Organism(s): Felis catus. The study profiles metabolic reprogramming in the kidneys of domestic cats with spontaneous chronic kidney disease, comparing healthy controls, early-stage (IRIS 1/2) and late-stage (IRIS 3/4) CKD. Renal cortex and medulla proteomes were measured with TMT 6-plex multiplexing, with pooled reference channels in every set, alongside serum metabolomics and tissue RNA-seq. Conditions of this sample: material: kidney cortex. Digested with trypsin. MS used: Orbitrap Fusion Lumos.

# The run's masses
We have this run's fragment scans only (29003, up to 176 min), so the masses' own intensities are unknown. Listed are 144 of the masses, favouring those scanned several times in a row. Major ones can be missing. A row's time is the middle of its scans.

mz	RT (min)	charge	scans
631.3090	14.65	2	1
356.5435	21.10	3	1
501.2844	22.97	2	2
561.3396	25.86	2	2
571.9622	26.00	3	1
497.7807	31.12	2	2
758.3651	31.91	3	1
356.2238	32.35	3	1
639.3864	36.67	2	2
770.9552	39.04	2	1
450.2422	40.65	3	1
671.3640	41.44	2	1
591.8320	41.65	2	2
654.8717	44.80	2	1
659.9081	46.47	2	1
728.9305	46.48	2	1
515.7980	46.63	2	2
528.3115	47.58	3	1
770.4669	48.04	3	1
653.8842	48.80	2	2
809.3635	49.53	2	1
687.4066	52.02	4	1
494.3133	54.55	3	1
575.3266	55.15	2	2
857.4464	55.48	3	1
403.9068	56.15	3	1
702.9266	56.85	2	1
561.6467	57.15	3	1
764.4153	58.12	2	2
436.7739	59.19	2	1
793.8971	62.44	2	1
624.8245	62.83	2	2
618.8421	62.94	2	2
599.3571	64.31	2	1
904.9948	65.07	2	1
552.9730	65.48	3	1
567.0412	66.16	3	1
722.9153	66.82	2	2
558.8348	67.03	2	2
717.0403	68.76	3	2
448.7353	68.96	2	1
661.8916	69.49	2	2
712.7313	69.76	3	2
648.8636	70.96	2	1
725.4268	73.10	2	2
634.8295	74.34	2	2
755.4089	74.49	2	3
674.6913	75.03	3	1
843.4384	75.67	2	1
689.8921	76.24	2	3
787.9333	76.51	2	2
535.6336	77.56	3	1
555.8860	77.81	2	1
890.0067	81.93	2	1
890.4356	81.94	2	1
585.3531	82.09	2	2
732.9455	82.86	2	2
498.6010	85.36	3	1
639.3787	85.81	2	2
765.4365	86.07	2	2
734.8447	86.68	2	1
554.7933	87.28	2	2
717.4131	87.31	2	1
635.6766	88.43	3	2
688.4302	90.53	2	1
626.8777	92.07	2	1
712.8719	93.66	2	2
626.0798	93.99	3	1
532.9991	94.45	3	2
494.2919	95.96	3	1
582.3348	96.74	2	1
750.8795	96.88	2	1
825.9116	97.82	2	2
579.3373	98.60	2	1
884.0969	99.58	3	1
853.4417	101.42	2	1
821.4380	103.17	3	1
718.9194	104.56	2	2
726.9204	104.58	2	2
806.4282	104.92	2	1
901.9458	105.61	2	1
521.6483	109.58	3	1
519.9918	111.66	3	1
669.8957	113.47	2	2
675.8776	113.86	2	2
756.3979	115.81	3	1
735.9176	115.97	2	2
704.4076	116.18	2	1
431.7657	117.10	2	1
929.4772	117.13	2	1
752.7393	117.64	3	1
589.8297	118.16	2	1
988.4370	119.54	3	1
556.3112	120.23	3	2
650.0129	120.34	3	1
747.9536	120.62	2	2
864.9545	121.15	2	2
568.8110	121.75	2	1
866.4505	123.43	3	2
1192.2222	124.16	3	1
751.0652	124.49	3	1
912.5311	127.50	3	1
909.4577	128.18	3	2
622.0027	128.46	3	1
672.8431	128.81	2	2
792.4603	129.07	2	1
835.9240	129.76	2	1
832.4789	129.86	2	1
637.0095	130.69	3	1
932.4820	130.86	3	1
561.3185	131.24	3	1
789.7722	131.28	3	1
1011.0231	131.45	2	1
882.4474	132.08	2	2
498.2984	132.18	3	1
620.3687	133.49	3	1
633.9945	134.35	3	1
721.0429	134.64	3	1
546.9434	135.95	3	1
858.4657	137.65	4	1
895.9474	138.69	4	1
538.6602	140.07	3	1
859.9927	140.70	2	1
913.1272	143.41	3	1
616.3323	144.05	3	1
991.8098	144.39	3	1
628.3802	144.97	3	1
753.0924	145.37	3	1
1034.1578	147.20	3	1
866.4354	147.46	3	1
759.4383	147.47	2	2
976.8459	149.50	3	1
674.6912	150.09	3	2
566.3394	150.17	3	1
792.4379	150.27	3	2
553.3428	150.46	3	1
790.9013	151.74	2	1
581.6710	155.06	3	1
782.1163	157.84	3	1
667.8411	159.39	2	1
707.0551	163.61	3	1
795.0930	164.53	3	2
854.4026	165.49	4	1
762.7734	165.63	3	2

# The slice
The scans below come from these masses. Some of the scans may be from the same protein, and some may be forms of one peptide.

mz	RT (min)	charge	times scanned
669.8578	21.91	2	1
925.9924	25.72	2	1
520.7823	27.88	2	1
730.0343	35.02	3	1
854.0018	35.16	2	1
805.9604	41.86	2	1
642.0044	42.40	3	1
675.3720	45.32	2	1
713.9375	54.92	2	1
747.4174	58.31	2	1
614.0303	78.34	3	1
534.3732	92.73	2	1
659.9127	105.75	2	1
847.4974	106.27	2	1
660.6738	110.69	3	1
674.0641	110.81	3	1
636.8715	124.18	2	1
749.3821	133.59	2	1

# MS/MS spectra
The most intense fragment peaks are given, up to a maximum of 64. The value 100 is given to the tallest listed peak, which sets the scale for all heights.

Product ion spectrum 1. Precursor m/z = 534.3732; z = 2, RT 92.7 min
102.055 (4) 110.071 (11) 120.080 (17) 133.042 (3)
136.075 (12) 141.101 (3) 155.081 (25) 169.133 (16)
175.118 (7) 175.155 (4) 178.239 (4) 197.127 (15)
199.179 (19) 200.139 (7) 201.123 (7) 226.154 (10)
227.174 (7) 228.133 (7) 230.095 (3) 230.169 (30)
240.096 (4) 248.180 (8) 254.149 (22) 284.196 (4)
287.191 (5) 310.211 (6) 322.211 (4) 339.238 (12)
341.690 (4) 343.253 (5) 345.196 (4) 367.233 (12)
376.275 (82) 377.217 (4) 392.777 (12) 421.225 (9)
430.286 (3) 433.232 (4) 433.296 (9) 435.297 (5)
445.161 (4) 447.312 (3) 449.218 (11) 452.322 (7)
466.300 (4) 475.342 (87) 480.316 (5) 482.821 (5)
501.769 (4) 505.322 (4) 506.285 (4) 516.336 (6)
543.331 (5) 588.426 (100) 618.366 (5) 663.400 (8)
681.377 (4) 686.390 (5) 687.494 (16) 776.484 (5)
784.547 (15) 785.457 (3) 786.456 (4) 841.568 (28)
Ranking:
1) LLGPVLVK[+229.1629] - almost certain, 99%
Source protein: Prefoldin subunit 6 (PFDN6, A0ABI8ABY3)
Peak labels:
  588.426 y3
  475.342 y2
  376.275 y1
  230.169 tag ion
  841.568 y6
  155.081 internal GP
  254.149 internal GPV
  199.179 a2
  687.494 y4
  169.133 internal PV-CO
  197.127 internal PV
  784.547 y5
  367.233 internal LGPV
  392.777 y5++
  227.174 b2
  452.322 a5
  310.211 internal PVL
  480.316 b5
  284.196 b3

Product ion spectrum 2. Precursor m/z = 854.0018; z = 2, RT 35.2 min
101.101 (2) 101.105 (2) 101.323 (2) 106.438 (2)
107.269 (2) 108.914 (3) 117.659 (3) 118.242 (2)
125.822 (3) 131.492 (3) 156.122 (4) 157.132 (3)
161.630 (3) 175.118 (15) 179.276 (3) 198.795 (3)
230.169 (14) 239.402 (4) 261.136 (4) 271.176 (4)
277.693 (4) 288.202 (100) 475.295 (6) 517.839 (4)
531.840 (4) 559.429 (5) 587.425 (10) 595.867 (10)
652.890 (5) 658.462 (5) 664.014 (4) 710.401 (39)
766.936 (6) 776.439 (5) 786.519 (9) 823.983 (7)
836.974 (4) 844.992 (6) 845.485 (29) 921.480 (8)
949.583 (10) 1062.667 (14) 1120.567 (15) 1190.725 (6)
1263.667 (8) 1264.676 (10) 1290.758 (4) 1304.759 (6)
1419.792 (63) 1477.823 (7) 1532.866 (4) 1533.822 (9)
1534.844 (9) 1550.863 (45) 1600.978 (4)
Ranking:
1) [+229.1629]-K[+229.1629]AQYLQNDIR - almost certain, 99%
Source protein: DSBA-like thioredoxin domain-containing protein (GSTK1, A0ABI7Y9V5)
Peak labels:
  288.202 y2
  1419.792 b8
  710.401 b8++
  845.485 parent-NH3++
  1120.567 y9
  175.118 y1
  230.169 tag ion
  1062.667 b5
  587.425 b1
  595.867 b6++
  949.583 b4
  786.519 b3
  921.480 y7
  766.936 b9++
  1190.725 b6
  1304.759 b7
  844.992 parent-H2O++
  658.462 b2
  559.429 a1
  652.890 b7++
  271.176 y2-NH3
  531.840 b5++
  1532.866 b9

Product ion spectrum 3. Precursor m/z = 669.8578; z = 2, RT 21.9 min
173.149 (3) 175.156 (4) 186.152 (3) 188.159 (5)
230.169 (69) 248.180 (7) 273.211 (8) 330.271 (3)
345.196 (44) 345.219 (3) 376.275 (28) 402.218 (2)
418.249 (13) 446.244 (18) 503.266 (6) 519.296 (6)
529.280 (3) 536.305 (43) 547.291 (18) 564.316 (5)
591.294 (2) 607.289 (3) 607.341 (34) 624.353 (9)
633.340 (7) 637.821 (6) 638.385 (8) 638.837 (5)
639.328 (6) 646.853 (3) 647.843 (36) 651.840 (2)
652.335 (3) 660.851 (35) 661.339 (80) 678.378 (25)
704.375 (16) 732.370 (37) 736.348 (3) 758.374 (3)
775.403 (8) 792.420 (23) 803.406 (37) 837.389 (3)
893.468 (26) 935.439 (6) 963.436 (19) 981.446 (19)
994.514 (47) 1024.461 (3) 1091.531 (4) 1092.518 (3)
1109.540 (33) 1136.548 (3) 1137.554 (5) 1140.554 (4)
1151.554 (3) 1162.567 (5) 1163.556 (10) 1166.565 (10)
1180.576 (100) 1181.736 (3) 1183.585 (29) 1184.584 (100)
Ranking:
1) [+229.1629]-DTTNAAC[+57.0215]K[+229.1629] - almost certain, 99%
Source protein: DSBA-like thioredoxin domain-containing protein (GSTK1, A0ABI7Y9V5)
Peak labels:
  661.339 b4
  230.169 tag ion
  994.514 y7
  345.196 b1
  536.305 y2
  803.406 b6
  732.370 b5
  660.851 parent-H2O++
  607.341 y3
  376.275 y1
  893.468 y6
  678.378 y4
  792.420 y5
  963.436 b7
  446.244 b2
  547.291 b3
  704.375 a5
  418.249 a2
  633.340 a4
  935.439 a7
  519.296 a3
  529.280 b3-H2O

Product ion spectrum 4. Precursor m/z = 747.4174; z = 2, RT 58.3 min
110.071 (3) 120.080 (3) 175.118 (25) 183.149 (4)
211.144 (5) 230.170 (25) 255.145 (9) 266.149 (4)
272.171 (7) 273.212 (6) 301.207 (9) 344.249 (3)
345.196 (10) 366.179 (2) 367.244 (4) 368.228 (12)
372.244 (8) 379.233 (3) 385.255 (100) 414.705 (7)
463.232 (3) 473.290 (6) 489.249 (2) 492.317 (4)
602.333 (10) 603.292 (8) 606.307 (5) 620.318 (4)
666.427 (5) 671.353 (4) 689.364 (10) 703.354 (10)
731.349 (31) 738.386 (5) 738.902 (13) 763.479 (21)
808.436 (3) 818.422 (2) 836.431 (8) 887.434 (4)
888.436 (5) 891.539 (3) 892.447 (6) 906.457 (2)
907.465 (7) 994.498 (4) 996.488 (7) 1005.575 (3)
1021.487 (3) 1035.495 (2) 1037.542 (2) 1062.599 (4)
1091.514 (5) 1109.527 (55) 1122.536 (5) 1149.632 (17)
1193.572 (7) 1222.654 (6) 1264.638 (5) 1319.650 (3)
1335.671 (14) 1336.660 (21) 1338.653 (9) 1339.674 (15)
Ranking:
1) [+229.1629]-DSGNQPPALLPR - almost certain, 99%
Source protein: DSBA-like thioredoxin domain-containing protein (GSTK1, A0ABI7Y9V5)
Peak labels:
  385.255 y3
  731.349 b5
  175.118 y1
  230.170 tag ion
  763.479 y7
  1149.632 y11
  738.902 parent-NH3++
  368.228 y3-NH3
  703.354 a5
  345.196 b1
  255.145 y2-NH3
  603.292 b4
  272.171 y2
  996.488 b8
  1222.654 b10
  211.144 internal LP
  666.427 y6
  183.149 internal LP-CO
  266.149 internal PPA
  367.244 y3-H2O
  1062.599 y10
  492.317 internal PPALL
  891.539 y8
  379.233 internal PPAL
  1005.575 y9
  489.249 b3
Likely interfering peptide: [+229.1629]-AATESFASDPIR, 2+, precursor 747.39. Ions: b2 372.244, b3 473.290, b4 602.333, b5 689.364, b6 836.431, y8 892.447, b7 907.465, b8 994.498, y9 1021.487, b9 1109.527, y10 1122.536, y11 1193.572

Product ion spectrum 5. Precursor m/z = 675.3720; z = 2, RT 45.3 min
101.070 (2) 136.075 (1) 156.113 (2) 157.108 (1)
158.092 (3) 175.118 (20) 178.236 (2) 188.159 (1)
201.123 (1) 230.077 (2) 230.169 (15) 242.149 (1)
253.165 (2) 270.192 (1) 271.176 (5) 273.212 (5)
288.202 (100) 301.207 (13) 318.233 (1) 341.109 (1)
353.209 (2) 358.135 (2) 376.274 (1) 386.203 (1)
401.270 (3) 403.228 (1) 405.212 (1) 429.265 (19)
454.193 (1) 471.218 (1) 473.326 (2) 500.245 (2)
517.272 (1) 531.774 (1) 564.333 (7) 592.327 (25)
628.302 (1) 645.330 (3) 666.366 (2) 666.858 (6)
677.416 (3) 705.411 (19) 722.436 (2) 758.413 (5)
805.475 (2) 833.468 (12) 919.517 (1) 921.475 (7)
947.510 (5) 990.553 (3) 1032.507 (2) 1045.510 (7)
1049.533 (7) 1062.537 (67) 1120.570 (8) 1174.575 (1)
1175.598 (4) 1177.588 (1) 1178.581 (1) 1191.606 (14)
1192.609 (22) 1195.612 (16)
Compared with scan 2, this peptide measures about 357.26 Da lighter. Shared peaks include that scan's y1, y2 and y7. Shifted by that mass: that scan's b2 to 301.207 (b1 here), b3 to 429.265 (b2 here), b4 to 592.327 (b3 here), b5 to 705.411 (b4 here), b6 to 833.468 (b5 here).
Ranking:
1) [+229.1629]-AQYLQNDIR - almost certain, 99%
Source protein: DSBA-like thioredoxin domain-containing protein (GSTK1, A0ABI7Y9V5)
Peak labels:
  288.202 y2
  1062.537 b7
  592.327 b3
  175.118 y1
  705.411 b4
  429.265 b2
  230.169 tag ion
  301.207 b1
  833.468 b5
  1049.533 y8
  564.333 a3
  921.475 y7
  1045.510 b7-NH3
  666.858 parent-NH3++
  271.176 y2-NH3
  273.212 a1
  947.510 b6
  758.413 y6
  677.416 a4
  401.270 a2
  158.092 y1-NH3
  645.330 y5
  358.135 internal QND
  805.475 a5
  1032.507 y8-NH3
  230.077 internal ND
  101.070 Imm-Q
  500.245 y4-NH3
  666.366 parent-H2O++
  517.272 y4
  386.203 y3-NH3
  136.075 Imm-Y
  405.212 internal QYL
  403.228 y3
  628.302 y5-NH3
  242.149 internal LQ
  157.108 y1-H2O
  471.218 internal LQND
  270.192 y2-H2O
  919.517 a6

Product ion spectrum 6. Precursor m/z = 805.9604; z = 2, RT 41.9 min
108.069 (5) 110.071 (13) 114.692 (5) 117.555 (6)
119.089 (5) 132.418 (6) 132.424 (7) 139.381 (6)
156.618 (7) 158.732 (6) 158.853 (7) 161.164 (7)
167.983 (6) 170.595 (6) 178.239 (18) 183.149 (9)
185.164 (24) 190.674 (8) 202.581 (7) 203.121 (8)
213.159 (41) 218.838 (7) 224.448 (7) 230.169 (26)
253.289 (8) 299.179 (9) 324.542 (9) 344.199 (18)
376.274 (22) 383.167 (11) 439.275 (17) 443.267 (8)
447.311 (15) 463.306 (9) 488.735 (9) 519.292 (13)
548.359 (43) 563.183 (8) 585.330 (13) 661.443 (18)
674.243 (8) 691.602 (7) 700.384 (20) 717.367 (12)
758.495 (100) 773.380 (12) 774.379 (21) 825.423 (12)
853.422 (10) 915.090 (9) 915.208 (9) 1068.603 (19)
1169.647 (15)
Ranking:
1) VIMVTGDHPITAK[+229.1629] - almost certain, 99%
Source protein: Sodium/potassium-transporting ATPase subunit alpha (ATP1A1, A0ABI8A2Q4)
Peak labels:
  758.495 y5
  548.359 y3
  213.159 b2
  230.169 tag ion
  185.164 a2
  376.274 y1
  344.199 b3
  661.443 y4
  439.275 y6-H2O++
  447.311 y2
  110.071 Imm-H
  825.423 a8
  853.422 b8
  443.267 b4

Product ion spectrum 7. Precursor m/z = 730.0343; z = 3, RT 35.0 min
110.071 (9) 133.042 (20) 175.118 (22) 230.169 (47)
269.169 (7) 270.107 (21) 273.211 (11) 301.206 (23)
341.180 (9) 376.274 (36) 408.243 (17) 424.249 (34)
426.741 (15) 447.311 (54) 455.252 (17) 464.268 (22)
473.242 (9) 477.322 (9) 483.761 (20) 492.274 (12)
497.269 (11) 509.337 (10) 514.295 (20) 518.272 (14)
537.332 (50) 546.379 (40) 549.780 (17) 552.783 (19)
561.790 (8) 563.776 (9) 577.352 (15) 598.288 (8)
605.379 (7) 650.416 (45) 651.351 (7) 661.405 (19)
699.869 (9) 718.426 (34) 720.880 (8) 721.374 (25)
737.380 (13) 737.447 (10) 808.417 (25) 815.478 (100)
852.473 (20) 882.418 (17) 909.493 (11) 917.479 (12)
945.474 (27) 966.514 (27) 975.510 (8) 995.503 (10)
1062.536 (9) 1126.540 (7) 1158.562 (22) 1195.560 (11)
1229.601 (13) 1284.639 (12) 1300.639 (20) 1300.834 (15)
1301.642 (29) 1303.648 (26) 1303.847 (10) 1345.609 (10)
Ranking:
1) [+229.1629]-GHIISDGGC[+57.0215]SC[+57.0215]PGDVAK[+229.1629] - almost certain, 99%
Source protein: GMP reductase (GMPR2, A0ABI8A1I7)
Peak labels:
  815.478 y6
  447.311 y2
  537.332 b3
  230.169 tag ion
  650.416 b4
  546.379 y3
  376.274 y1
  718.426 y5
  424.249 b2
  966.514 b8
  270.107 internal PGD
  852.473 b6
  133.042 Imm-C(cam)
  483.761 b8++
  661.405 y4
  408.243 y6++
  455.252 b7++
  426.741 b6++
  909.493 b7
  1195.560 b10-H2O
  737.447 b5
  509.337 a3
  110.071 Imm-H
  563.776 b9++
  1062.536 y8
  975.510 y7
  598.288 b10-H2O++
  1126.540 b9
  269.169 b3++

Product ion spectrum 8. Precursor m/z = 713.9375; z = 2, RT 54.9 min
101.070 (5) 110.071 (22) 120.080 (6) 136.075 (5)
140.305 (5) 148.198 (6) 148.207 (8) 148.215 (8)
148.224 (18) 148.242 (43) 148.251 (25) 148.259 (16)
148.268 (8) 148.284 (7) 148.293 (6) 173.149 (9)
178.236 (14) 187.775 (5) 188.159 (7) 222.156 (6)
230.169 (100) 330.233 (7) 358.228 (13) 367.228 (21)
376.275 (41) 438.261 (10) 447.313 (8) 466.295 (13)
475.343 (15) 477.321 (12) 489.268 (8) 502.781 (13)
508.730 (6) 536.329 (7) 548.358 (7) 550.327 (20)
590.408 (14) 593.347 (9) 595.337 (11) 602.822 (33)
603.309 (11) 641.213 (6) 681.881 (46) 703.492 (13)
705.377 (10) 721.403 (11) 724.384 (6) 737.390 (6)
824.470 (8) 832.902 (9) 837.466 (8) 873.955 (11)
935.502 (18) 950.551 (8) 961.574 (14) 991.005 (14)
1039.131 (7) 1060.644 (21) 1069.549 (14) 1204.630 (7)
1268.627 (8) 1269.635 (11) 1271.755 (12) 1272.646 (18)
Ranking:
1) [+229.1629]-HVEELLTK[+229.1629] - almost certain, 99%
Source protein: Nucleoprotein TPR (TPR, A0ABI7WAT2)
Peak labels:
  230.169 tag ion
  376.275 y1
  110.071 Imm-H
  367.228 b1
  1060.644 y7
  961.574 y6
  590.408 y3
  466.295 b2
  703.492 y4
  477.321 y2
  595.337 b3
  837.466 b5
  950.551 b6
  724.384 b4

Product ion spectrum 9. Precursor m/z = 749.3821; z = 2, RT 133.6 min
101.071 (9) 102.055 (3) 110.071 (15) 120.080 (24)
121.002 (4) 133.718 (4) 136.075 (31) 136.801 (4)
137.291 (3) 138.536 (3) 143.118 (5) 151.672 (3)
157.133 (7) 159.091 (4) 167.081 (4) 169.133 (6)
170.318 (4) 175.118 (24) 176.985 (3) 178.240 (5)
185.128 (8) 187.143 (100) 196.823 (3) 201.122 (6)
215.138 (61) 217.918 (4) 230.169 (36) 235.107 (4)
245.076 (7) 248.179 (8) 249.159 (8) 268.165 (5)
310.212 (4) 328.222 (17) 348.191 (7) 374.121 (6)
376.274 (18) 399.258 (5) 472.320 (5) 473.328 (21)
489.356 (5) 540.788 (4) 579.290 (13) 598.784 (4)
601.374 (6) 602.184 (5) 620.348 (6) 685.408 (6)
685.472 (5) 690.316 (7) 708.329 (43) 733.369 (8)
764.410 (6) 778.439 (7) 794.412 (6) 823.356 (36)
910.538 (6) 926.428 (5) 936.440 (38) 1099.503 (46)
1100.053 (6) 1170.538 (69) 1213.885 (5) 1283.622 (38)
Ranking:
1) TIIAYIDEQFER - almost certain, 99%
Source protein: Septin (SEPTIN2, A0ABI7XG04)
Peak labels:
  187.143 a2
  1170.538 y9
  215.138 b2
  1099.503 y8
  708.329 y5
  936.440 y7
  1283.622 y10
  823.356 y6
  136.075 Imm-Y
  120.080 Imm-F
  175.118 y1
  328.222 b3
  579.290 y4
  101.071 Imm-Q
  185.128 internal IA
  348.191 internal IAY
  690.316 y5-H2O
  245.076 internal DE
  157.133 internal IA-CO
  399.258 b4
  310.212 b3-H2O
  235.107 internal AY
  102.055 Imm-E

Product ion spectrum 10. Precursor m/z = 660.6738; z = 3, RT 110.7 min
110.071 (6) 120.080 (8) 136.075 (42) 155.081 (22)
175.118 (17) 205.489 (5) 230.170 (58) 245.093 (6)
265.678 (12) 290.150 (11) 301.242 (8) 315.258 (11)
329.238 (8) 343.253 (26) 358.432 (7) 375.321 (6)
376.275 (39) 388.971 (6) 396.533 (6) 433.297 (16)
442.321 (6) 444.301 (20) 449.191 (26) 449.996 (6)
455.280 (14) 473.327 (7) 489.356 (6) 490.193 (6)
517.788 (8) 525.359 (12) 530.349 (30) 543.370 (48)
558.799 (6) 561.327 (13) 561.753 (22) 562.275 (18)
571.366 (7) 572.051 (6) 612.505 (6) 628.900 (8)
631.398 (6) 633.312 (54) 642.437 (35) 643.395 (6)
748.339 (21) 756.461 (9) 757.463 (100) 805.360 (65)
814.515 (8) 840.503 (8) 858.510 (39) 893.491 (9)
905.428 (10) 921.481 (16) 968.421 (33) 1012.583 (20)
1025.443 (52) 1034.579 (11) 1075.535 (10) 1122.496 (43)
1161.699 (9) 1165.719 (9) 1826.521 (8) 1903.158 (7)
Ranking:
1) [+229.1629]-LTVVDTPGYGDAINC[+57.0215]R - almost certain, 99%
Source protein: Septin (SEPTIN2, A0ABI7XG04)
Peak labels:
  757.463 b5
  805.360 y7
  230.170 tag ion
  633.312 y5
  1025.443 y9
  543.370 b3
  1122.496 y10
  136.075 Imm-Y
  858.510 b6
  642.437 b4
  968.421 y8
  449.191 y3
  343.253 b1
  155.081 internal PG
  561.753 y10++
  748.339 y6
  1012.583 b8
  444.301 b2
  562.275 y4
  175.118 y1
  525.359 b3-H2O
  315.258 a1
  840.503 b6-H2O
  490.193 internal PGYGD

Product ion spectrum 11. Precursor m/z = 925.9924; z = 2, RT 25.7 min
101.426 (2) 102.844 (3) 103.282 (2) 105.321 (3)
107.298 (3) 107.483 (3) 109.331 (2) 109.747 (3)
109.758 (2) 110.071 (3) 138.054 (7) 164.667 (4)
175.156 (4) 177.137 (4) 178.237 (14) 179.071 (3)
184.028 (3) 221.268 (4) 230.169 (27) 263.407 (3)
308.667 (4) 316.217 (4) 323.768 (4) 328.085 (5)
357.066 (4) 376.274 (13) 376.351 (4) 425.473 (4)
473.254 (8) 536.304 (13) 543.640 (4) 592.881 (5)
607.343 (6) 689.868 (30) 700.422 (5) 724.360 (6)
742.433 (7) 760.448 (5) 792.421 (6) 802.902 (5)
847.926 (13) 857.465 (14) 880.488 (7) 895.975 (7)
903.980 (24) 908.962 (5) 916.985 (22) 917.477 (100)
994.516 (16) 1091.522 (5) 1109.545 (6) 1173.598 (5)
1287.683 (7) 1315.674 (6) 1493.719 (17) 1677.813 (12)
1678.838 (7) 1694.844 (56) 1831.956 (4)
Compared with scan 3, this peptide measures about 512.27 Da heavier. The peaks in common include that scan's y1, y2, y3, y5 and y7. Moved by the same mass: scan 3's b1 to 857.465 (b5 here), b4 to 1173.598 (b8 here), b6 to 1315.674 (b10 here).
Ranking:
1) [+229.1629]-NELRDTTNAAC[+57.0215]K[+229.1629] - almost certain, 99%
Source protein: DSBA-like thioredoxin domain-containing protein (GSTK1, A0ABI7Y9V5)
Peak labels:
  917.477 parent-NH3++
  689.868 y10++
  230.169 tag ion
  916.985 parent-H2O++
  994.516 y7
  857.465 b5
  536.304 y2
  376.274 y1
  473.254 b2
  742.433 b4
  1287.683 a10
  607.343 y3
  792.421 y5
  1315.674 b10
  1109.545 y8
  1173.598 b8
  1091.522 y8-H2O
  316.217 a1

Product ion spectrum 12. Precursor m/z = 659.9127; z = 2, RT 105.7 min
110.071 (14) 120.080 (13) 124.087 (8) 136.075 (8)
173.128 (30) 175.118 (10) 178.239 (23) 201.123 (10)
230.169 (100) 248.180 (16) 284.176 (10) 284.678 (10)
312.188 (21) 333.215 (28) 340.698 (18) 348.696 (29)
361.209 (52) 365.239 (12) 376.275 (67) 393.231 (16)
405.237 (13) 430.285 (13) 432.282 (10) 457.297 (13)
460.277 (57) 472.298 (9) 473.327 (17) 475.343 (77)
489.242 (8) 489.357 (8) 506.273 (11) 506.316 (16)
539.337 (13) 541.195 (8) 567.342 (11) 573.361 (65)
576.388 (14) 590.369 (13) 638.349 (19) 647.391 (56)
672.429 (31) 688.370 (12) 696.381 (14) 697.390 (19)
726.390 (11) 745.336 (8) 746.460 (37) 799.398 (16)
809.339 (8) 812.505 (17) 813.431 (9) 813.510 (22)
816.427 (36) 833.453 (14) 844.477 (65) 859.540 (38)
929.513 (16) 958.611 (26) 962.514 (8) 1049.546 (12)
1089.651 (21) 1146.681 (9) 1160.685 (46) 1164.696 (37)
Ranking:
1) [+229.1629]-MVLVGDVK[+229.1629] - almost certain, 99%
Source protein: ribose-phosphate diphosphokinase (PRPS2, A0ABI7VWH9)
Peak labels:
  230.169 tag ion
  475.343 y2
  376.275 y1
  844.477 b6
  573.361 b3
  460.277 b2
  647.391 y4
  361.209 b1
  859.540 y6
  746.460 y5
  672.429 b4
  333.215 a1
  958.611 y7
  590.369 y3
  432.282 a2

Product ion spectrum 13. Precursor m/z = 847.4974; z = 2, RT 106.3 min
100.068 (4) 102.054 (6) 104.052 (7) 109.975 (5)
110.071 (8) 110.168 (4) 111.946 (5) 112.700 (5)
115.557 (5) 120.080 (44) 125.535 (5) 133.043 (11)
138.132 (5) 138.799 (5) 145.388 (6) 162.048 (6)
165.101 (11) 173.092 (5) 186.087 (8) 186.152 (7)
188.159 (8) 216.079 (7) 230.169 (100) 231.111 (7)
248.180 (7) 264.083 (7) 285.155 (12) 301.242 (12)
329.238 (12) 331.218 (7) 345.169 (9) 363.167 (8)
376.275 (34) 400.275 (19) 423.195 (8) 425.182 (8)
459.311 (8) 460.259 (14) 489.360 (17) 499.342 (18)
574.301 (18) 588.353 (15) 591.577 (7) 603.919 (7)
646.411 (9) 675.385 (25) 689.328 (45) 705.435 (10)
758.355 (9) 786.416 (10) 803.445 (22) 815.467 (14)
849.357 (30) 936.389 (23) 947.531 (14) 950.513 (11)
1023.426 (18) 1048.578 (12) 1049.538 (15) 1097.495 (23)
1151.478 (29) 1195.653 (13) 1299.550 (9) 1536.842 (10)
Ranking:
1) [+229.1629]-VAVFTGNASEIK[+229.1629] - almost certain, 99%
Source protein: Large ribosomal subunit protein uL1m (MRPL1, A0ABI7ZLU2)
Peak labels:
  230.169 tag ion
  120.080 Imm-F
  376.275 y1
  400.275 b2
  499.342 b3
  489.360 y2
  947.531 y7
  1195.653 y9
  329.238 b1
  301.242 a1
  1048.578 y8
  705.435 y4
  646.411 b4
  102.054 Imm-E

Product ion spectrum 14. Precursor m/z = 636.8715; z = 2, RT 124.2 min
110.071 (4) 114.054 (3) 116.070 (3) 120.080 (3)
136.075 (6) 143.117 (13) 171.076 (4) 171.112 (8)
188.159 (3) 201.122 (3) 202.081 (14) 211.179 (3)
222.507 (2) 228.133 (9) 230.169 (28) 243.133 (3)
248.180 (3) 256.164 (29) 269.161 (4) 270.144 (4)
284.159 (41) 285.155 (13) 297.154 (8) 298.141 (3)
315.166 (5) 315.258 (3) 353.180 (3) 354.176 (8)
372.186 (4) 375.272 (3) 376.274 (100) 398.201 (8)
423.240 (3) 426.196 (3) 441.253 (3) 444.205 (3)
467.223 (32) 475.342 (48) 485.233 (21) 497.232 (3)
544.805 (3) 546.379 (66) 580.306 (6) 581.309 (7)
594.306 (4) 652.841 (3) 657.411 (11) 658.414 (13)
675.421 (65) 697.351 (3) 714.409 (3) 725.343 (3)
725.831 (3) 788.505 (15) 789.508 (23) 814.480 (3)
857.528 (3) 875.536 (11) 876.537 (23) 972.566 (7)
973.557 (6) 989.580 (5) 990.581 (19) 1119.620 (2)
Ranking:
1) [+42.0106]-AGLNSLEAVK[+229.1629] - almost certain, 99%
Source protein: Tropomyosin 4 (TPM4, A0ABI7YWZ5)
Peak labels:
  376.274 y1
  546.379 y3
  675.421 y4
  475.342 y2
  284.159 b3
  467.223 b5-H2O
  256.164 a3
  230.169 tag ion
  485.233 b5
  788.505 y5
  202.081 internal NS
  285.155 internal GLN
  143.117 internal GL-CO
  657.411 y4-H2O
  875.536 y6
  228.133 internal LN
  297.154 internal LNS-H2O
  171.112 internal GL
  398.201 b4
  580.306 b6-H2O
  315.166 internal LNS
  989.580 y7
  171.076 b2
  372.186 internal GLNS
  243.133 internal LE
  857.528 y6-H2O
  201.122 internal SL
  444.205 internal NSLE
  114.054 b1

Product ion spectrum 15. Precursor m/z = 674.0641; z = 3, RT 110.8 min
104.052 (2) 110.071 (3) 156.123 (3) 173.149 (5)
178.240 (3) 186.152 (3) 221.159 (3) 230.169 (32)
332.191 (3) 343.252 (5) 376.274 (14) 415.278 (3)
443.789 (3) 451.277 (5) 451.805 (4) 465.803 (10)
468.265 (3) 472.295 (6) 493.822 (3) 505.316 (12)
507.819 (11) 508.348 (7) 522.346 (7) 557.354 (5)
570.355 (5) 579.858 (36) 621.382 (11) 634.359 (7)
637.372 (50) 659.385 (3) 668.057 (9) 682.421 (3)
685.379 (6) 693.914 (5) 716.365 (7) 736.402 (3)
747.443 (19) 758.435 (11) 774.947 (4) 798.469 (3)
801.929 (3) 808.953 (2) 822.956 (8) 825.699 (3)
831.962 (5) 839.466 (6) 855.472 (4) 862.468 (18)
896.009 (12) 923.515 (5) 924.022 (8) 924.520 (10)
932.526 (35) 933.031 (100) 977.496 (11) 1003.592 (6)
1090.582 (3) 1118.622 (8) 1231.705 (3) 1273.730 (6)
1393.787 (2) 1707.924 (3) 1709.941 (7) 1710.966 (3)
Ranking:
1) [+229.1629]-LEK[+229.1629]TIDDLEEK[+229.1629] - almost certain, 99%
Source protein: Tropomyosin 4 (TPM4, A0ABI7YWZ5)
Peak labels:
  637.372 b7++
  579.858 b6++
  230.169 tag ion
  747.443 y4
  862.468 y5
  376.274 y1
  505.316 y2
  977.496 y6
  758.435 b9++
  465.803 b4++
  668.057 parent-H2O+++
  822.956 b10++
  634.359 y3
  522.346 b5++
  839.466 y10++
  1273.730 b7
  472.295 b2
  343.252 b1
  693.914 b8++
  774.947 y9++
  415.278 b3++
  1090.582 y7

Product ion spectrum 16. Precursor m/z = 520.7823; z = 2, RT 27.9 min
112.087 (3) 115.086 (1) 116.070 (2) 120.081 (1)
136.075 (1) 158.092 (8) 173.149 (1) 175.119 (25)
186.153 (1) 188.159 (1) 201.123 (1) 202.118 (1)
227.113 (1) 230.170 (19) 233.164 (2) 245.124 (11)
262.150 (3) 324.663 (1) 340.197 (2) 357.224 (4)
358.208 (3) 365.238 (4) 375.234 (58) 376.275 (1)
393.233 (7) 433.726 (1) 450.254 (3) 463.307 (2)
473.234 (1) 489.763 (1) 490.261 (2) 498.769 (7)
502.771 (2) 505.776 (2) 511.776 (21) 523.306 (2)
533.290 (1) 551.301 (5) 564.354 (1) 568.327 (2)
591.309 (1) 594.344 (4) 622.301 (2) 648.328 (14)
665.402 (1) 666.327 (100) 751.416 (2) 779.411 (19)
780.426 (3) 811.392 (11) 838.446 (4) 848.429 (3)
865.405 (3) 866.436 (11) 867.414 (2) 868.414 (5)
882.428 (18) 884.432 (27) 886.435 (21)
Ranking:
1) [+229.1629]-YGTDLSR - almost certain, 99%
Source protein: Sodium/potassium-transporting ATPase subunit alpha (ATP1A1, A0ABI8A2Q4)
Peak labels:
  666.327 b4
  375.234 y3
  175.119 y1
  511.776 parent-H2O++
  779.411 b5
  230.170 tag ion
  648.328 y6
  866.436 b6
  245.124 y2-NH3
  158.092 y1-NH3
  393.233 b1
  551.301 b3
  365.238 a1
  357.224 y3-H2O
  838.446 a6
  112.087 Imm-R-NH3
  450.254 b2
  262.150 y2
  358.208 y3-NH3
  848.429 b6-H2O
  751.416 a5
  490.261 y4
  523.306 a3
  533.290 b3-H2O
  473.234 y4-NH3
  201.123 internal LS
  591.309 y5
  136.075 Imm-Y

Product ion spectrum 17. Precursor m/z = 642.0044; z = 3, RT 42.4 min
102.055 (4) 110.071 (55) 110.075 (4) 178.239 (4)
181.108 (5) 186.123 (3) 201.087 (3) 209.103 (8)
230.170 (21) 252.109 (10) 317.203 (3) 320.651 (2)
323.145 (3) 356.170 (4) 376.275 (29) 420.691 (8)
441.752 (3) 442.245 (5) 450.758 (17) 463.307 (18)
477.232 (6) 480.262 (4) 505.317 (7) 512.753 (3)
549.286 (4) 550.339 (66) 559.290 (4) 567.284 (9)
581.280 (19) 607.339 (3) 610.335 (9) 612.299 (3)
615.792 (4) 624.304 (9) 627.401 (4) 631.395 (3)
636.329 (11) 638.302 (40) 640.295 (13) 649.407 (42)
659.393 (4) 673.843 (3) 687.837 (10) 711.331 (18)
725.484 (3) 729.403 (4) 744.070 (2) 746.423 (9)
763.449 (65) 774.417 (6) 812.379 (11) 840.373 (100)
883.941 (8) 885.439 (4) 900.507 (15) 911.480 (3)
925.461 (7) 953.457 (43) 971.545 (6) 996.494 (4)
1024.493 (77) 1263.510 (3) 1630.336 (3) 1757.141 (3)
Ranking:
1) [+229.1629]-SYC[+57.0215]AEIAHNVSSK[+229.1629] - almost certain, 99%
Source protein: 60S ribosomal protein L32 (RPL32, A0ABI7X602)
Peak labels:
  840.373 b5
  1024.493 b7
  550.339 y3
  763.449 y5
  110.071 Imm-H
  953.457 b6
  649.407 y4
  638.302 b9++
  376.275 y1
  230.170 tag ion
  581.280 b8++
  463.307 y2
  711.331 b4
  450.758 y6++
  900.507 y6
  640.295 b3
  812.379 a5
  636.329 parent-NH3+++
  252.109 internal HN
  687.837 b10++
  746.423 y5-NH3
  209.103 internal AH
  925.461 a6
  971.545 y7
  181.108 internal AH-CO
  442.245 y6-NH3++
  102.055 Imm-E
  480.262 b2
  996.494 a7
  441.752 y6-H2O++
  317.203 b1
  607.339 y9++
  323.145 internal AHN
  631.395 y4-H2O
  201.087 internal AE
  612.299 a3

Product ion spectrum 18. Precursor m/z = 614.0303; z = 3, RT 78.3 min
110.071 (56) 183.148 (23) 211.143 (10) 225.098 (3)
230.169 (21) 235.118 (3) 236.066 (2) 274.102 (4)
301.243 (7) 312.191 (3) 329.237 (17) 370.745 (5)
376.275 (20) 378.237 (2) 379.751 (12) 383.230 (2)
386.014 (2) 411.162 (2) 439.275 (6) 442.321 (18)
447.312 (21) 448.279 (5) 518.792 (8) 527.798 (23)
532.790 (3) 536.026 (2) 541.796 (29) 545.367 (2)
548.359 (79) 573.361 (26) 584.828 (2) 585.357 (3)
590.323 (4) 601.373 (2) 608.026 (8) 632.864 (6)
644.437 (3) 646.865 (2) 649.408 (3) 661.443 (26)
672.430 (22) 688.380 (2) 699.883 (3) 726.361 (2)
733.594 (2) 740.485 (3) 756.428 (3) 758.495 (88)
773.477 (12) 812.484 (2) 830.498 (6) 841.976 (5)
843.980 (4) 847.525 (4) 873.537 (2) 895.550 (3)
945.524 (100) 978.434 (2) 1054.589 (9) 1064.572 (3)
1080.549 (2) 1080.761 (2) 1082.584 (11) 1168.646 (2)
Against scan 6, this peptide measures about 229.16 Da heavier. Recurring here: that scan's y1, y2, y3, y4 and y5. Moved by the same mass: that scan's b2 to 442.321, b3 to 573.361, b4 to 672.430, b8 to 1082.584.
Ranking:
1) [+229.1629]-VIMVTGDHPITAK[+229.1629] - almost certain, 99%
Source protein: Sodium/potassium-transporting ATPase subunit alpha (ATP1A1, A0ABI8A2Q4)
Peak labels:
  945.524 b7
  758.495 y5
  548.359 y3
  110.071 Imm-H
  541.796 b8++
  573.361 b3
  661.443 y4
  183.148 internal PI-CO
  672.430 b4
  447.312 y2
  230.169 tag ion
  376.275 y1
  442.321 b2
  329.237 b1
  773.477 b5
  379.751 y5++
  1082.584 b8
  211.143 internal PI
  1054.589 a8
  608.026 parent-H2O+++
  301.243 a1
  439.275 y6-H2O++
  830.498 b6
  370.745 y5-H2O++
  448.279 y6++
  274.102 internal TGD
  590.323 b9++
  1064.572 b8-H2O
  740.485 y5-H2O
  312.191 internal PIT
  895.550 y6
  756.428 y12++
  235.118 internal HP
  532.790 b8-H2O++
  644.437 a4
  699.883 y11++
  646.865 b10++
  688.380 b11-H2O++
  812.484 b6-H2O
  1168.646 y9
  411.162 internal TGDH
  584.828 y9++
  383.230 internal PITA
  545.367 a3

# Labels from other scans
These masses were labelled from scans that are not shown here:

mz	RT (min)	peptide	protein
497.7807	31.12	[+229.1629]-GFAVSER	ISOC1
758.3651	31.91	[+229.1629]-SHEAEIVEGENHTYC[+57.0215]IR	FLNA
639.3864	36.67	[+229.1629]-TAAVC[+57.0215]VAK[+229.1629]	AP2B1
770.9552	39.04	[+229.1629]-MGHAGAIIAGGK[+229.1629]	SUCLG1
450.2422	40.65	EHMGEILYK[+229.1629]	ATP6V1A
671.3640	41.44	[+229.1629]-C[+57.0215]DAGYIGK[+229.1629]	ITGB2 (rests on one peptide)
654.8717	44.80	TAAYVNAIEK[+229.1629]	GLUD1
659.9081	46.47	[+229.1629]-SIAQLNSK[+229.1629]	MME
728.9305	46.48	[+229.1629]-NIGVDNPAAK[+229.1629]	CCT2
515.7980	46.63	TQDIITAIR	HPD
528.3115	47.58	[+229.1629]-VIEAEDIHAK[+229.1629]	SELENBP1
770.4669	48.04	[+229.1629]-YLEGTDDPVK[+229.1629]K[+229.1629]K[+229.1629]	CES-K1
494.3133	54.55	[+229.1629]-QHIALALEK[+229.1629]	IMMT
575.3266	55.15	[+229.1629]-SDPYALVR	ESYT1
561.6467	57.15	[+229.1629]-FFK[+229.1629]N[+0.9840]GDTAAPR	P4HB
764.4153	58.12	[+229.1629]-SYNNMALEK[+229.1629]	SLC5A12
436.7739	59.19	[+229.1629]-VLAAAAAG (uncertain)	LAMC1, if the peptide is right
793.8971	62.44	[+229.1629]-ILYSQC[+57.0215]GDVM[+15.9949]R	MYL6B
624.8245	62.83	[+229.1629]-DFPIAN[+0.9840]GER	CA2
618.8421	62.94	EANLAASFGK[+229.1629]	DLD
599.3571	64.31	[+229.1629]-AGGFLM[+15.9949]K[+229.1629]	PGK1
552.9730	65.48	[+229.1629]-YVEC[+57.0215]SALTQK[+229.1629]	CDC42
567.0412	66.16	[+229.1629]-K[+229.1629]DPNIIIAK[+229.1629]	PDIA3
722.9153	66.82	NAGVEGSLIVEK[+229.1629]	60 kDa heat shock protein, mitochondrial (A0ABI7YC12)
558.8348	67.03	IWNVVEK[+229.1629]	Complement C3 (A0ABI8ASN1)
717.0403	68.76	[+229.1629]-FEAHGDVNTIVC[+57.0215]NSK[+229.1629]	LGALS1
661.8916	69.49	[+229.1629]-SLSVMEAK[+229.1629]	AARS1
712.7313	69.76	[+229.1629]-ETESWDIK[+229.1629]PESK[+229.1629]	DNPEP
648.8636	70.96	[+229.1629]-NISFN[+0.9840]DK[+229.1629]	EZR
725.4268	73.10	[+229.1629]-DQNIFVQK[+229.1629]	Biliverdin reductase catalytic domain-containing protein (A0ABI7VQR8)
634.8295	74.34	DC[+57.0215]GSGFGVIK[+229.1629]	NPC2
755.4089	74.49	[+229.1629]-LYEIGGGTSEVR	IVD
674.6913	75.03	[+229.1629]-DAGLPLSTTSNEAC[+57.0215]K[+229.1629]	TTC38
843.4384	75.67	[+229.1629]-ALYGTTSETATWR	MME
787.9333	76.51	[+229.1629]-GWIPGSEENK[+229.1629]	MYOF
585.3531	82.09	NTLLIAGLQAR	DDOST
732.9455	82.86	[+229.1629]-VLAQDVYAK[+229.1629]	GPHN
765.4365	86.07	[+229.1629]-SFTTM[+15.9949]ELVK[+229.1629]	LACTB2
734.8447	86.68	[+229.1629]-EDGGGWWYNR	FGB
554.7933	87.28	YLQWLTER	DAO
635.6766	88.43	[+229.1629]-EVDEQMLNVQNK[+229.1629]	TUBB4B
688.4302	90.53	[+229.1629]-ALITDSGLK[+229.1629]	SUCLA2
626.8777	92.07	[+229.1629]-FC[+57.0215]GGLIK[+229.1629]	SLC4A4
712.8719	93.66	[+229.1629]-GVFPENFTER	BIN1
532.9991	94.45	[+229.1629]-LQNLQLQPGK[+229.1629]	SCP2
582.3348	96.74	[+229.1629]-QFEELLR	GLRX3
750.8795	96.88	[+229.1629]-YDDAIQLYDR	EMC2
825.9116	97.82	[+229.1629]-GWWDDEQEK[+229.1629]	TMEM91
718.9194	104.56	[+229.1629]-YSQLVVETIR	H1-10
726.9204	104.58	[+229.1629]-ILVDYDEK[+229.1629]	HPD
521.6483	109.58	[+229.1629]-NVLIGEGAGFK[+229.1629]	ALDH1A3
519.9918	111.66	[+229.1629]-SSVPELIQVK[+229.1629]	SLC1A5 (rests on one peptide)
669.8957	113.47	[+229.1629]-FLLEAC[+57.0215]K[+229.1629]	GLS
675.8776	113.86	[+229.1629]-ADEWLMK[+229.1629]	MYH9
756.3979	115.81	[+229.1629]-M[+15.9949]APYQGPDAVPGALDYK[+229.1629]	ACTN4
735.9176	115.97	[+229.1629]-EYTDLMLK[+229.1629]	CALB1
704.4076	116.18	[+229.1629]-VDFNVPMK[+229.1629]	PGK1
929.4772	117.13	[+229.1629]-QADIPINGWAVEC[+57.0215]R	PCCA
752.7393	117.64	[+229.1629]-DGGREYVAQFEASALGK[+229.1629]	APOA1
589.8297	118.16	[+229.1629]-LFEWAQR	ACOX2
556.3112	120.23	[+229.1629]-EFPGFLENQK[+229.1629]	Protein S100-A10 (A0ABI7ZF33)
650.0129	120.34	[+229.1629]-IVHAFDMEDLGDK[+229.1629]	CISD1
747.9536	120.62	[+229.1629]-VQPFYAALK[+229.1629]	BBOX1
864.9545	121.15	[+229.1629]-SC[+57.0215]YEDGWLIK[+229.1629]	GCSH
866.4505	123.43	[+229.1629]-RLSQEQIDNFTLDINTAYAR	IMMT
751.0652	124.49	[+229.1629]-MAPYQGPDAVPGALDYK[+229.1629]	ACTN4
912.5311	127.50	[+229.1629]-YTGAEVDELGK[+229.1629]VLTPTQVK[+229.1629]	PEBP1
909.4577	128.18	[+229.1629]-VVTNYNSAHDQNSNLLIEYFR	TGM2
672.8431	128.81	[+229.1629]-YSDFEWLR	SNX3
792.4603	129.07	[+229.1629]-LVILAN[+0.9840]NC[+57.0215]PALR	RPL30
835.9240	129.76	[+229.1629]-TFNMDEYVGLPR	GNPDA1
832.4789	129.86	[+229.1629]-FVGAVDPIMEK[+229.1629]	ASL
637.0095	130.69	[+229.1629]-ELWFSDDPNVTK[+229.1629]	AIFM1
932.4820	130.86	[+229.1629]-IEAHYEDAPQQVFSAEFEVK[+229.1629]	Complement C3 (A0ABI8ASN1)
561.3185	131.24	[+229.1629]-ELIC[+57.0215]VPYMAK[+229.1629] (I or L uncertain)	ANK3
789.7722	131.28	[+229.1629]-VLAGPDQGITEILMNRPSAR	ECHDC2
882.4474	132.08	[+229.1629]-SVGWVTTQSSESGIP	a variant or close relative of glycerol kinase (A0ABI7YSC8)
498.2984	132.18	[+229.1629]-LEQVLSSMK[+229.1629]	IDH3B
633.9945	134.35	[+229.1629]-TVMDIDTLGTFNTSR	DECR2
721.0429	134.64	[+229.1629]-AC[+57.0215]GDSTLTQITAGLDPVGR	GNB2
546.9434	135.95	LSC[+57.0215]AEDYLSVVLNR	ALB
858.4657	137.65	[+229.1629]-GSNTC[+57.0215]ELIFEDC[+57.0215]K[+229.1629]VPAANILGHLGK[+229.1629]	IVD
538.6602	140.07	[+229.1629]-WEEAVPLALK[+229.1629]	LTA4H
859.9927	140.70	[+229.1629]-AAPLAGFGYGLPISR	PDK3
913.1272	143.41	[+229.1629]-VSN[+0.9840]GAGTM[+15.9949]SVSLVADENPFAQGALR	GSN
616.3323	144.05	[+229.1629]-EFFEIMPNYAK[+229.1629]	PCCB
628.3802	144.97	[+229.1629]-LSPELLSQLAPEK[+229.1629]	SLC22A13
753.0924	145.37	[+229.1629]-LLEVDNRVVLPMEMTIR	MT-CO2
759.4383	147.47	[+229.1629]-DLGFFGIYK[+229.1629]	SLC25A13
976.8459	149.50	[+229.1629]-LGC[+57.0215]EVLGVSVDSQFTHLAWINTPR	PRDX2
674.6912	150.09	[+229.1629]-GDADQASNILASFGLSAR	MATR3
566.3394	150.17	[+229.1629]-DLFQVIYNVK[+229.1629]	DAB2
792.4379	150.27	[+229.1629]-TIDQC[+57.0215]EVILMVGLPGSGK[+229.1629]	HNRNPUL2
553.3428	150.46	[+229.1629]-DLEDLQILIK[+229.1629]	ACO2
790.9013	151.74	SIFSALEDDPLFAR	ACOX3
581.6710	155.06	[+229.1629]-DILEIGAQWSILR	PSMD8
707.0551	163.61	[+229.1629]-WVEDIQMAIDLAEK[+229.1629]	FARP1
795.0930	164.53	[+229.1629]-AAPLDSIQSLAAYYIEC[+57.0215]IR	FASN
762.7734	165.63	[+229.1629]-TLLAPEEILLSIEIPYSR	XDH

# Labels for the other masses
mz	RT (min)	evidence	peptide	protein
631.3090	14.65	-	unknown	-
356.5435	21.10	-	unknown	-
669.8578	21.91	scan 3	[+229.1629]-DTTNAAC[+57.0215]K[+229.1629]	GSTK1
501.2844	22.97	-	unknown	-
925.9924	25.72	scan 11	[+229.1629]-NELRDTTNAAC[+57.0215]K[+229.1629]	GSTK1
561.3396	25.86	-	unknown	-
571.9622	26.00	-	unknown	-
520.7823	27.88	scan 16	[+229.1629]-YGTDLSR	ATP1A1
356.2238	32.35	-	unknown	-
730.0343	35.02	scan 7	[+229.1629]-GHIISDGGC[+57.0215]SC[+57.0215]PGDVAK[+229.1629]	GMPR2
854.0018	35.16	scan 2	[+229.1629]-K[+229.1629]AQYLQNDIR	GSTK1
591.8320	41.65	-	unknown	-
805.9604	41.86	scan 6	VIMVTGDHPITAK[+229.1629]	ATP1A1
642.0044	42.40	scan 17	[+229.1629]-SYC[+57.0215]AEIAHNVSSK[+229.1629]	RPL32
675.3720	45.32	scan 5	[+229.1629]-AQYLQNDIR	GSTK1
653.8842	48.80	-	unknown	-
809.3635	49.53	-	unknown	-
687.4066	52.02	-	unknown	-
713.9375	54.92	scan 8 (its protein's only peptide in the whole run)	[+229.1629]-HVEELLTK[+229.1629]	TPR (rests on one peptide)
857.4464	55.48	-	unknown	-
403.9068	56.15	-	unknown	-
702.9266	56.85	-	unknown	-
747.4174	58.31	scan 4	[+229.1629]-DSGNQPPALLPR	GSTK1
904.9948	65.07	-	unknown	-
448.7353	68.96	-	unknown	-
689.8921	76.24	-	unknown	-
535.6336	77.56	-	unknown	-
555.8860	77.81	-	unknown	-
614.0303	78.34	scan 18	[+229.1629]-VIMVTGDHPITAK[+229.1629]	ATP1A1
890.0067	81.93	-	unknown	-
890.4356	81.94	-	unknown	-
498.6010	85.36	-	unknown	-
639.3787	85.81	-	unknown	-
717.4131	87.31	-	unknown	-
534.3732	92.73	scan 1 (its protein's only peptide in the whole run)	LLGPVLVK[+229.1629]	PFDN6 (rests on one peptide)
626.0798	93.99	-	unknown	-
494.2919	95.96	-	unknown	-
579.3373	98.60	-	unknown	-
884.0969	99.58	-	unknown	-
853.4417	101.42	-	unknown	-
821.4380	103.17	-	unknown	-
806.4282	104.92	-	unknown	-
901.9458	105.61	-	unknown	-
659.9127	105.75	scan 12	[+229.1629]-MVLVGDVK[+229.1629]	PRPS2
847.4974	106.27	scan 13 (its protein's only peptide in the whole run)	[+229.1629]-VAVFTGNASEIK[+229.1629]	MRPL1 (rests on one peptide)
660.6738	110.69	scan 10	[+229.1629]-LTVVDTPGYGDAINC[+57.0215]R	SEPTIN2
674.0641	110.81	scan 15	[+229.1629]-LEK[+229.1629]TIDDLEEK[+229.1629]	TPM4
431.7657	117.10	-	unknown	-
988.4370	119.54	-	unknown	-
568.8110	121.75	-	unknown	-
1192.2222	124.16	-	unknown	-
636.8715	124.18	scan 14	[+42.0106]-AGLNSLEAVK[+229.1629]	TPM4
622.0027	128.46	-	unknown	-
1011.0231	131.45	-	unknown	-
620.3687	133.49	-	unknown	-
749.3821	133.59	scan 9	TIIAYIDEQFER	SEPTIN2
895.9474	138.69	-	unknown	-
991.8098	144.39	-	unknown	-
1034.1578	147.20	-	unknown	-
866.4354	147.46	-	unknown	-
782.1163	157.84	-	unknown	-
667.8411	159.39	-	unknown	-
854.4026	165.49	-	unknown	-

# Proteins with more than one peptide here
- Scans 2, 3, 4, 5 and 11: 5 peptides of DSBA-like thioredoxin domain-containing protein (GSTK1, A0ABI7Y9V5). These scans cover residues 50-71 and 166-177 of its 437 residues.
- Scans 6, 16 and 18: 2 peptides of Sodium/potassium-transporting ATPase subunit alpha (ATP1A1, A0ABI8A2Q4). These scans cover residues 85-91 and 643-655 of its 1075 residues.
- Scans 9 and 10: 2 peptides of Septin (SEPTIN2, A0ABI7XG04). These scans cover residues 140-155 and 160-171 of its 404 residues.
- Scans 14 and 15: 2 peptides of Tropomyosin 4 (TPM4, A0ABI7YWZ5). These scans cover residues 2-11 and 213-223 of its 248 residues.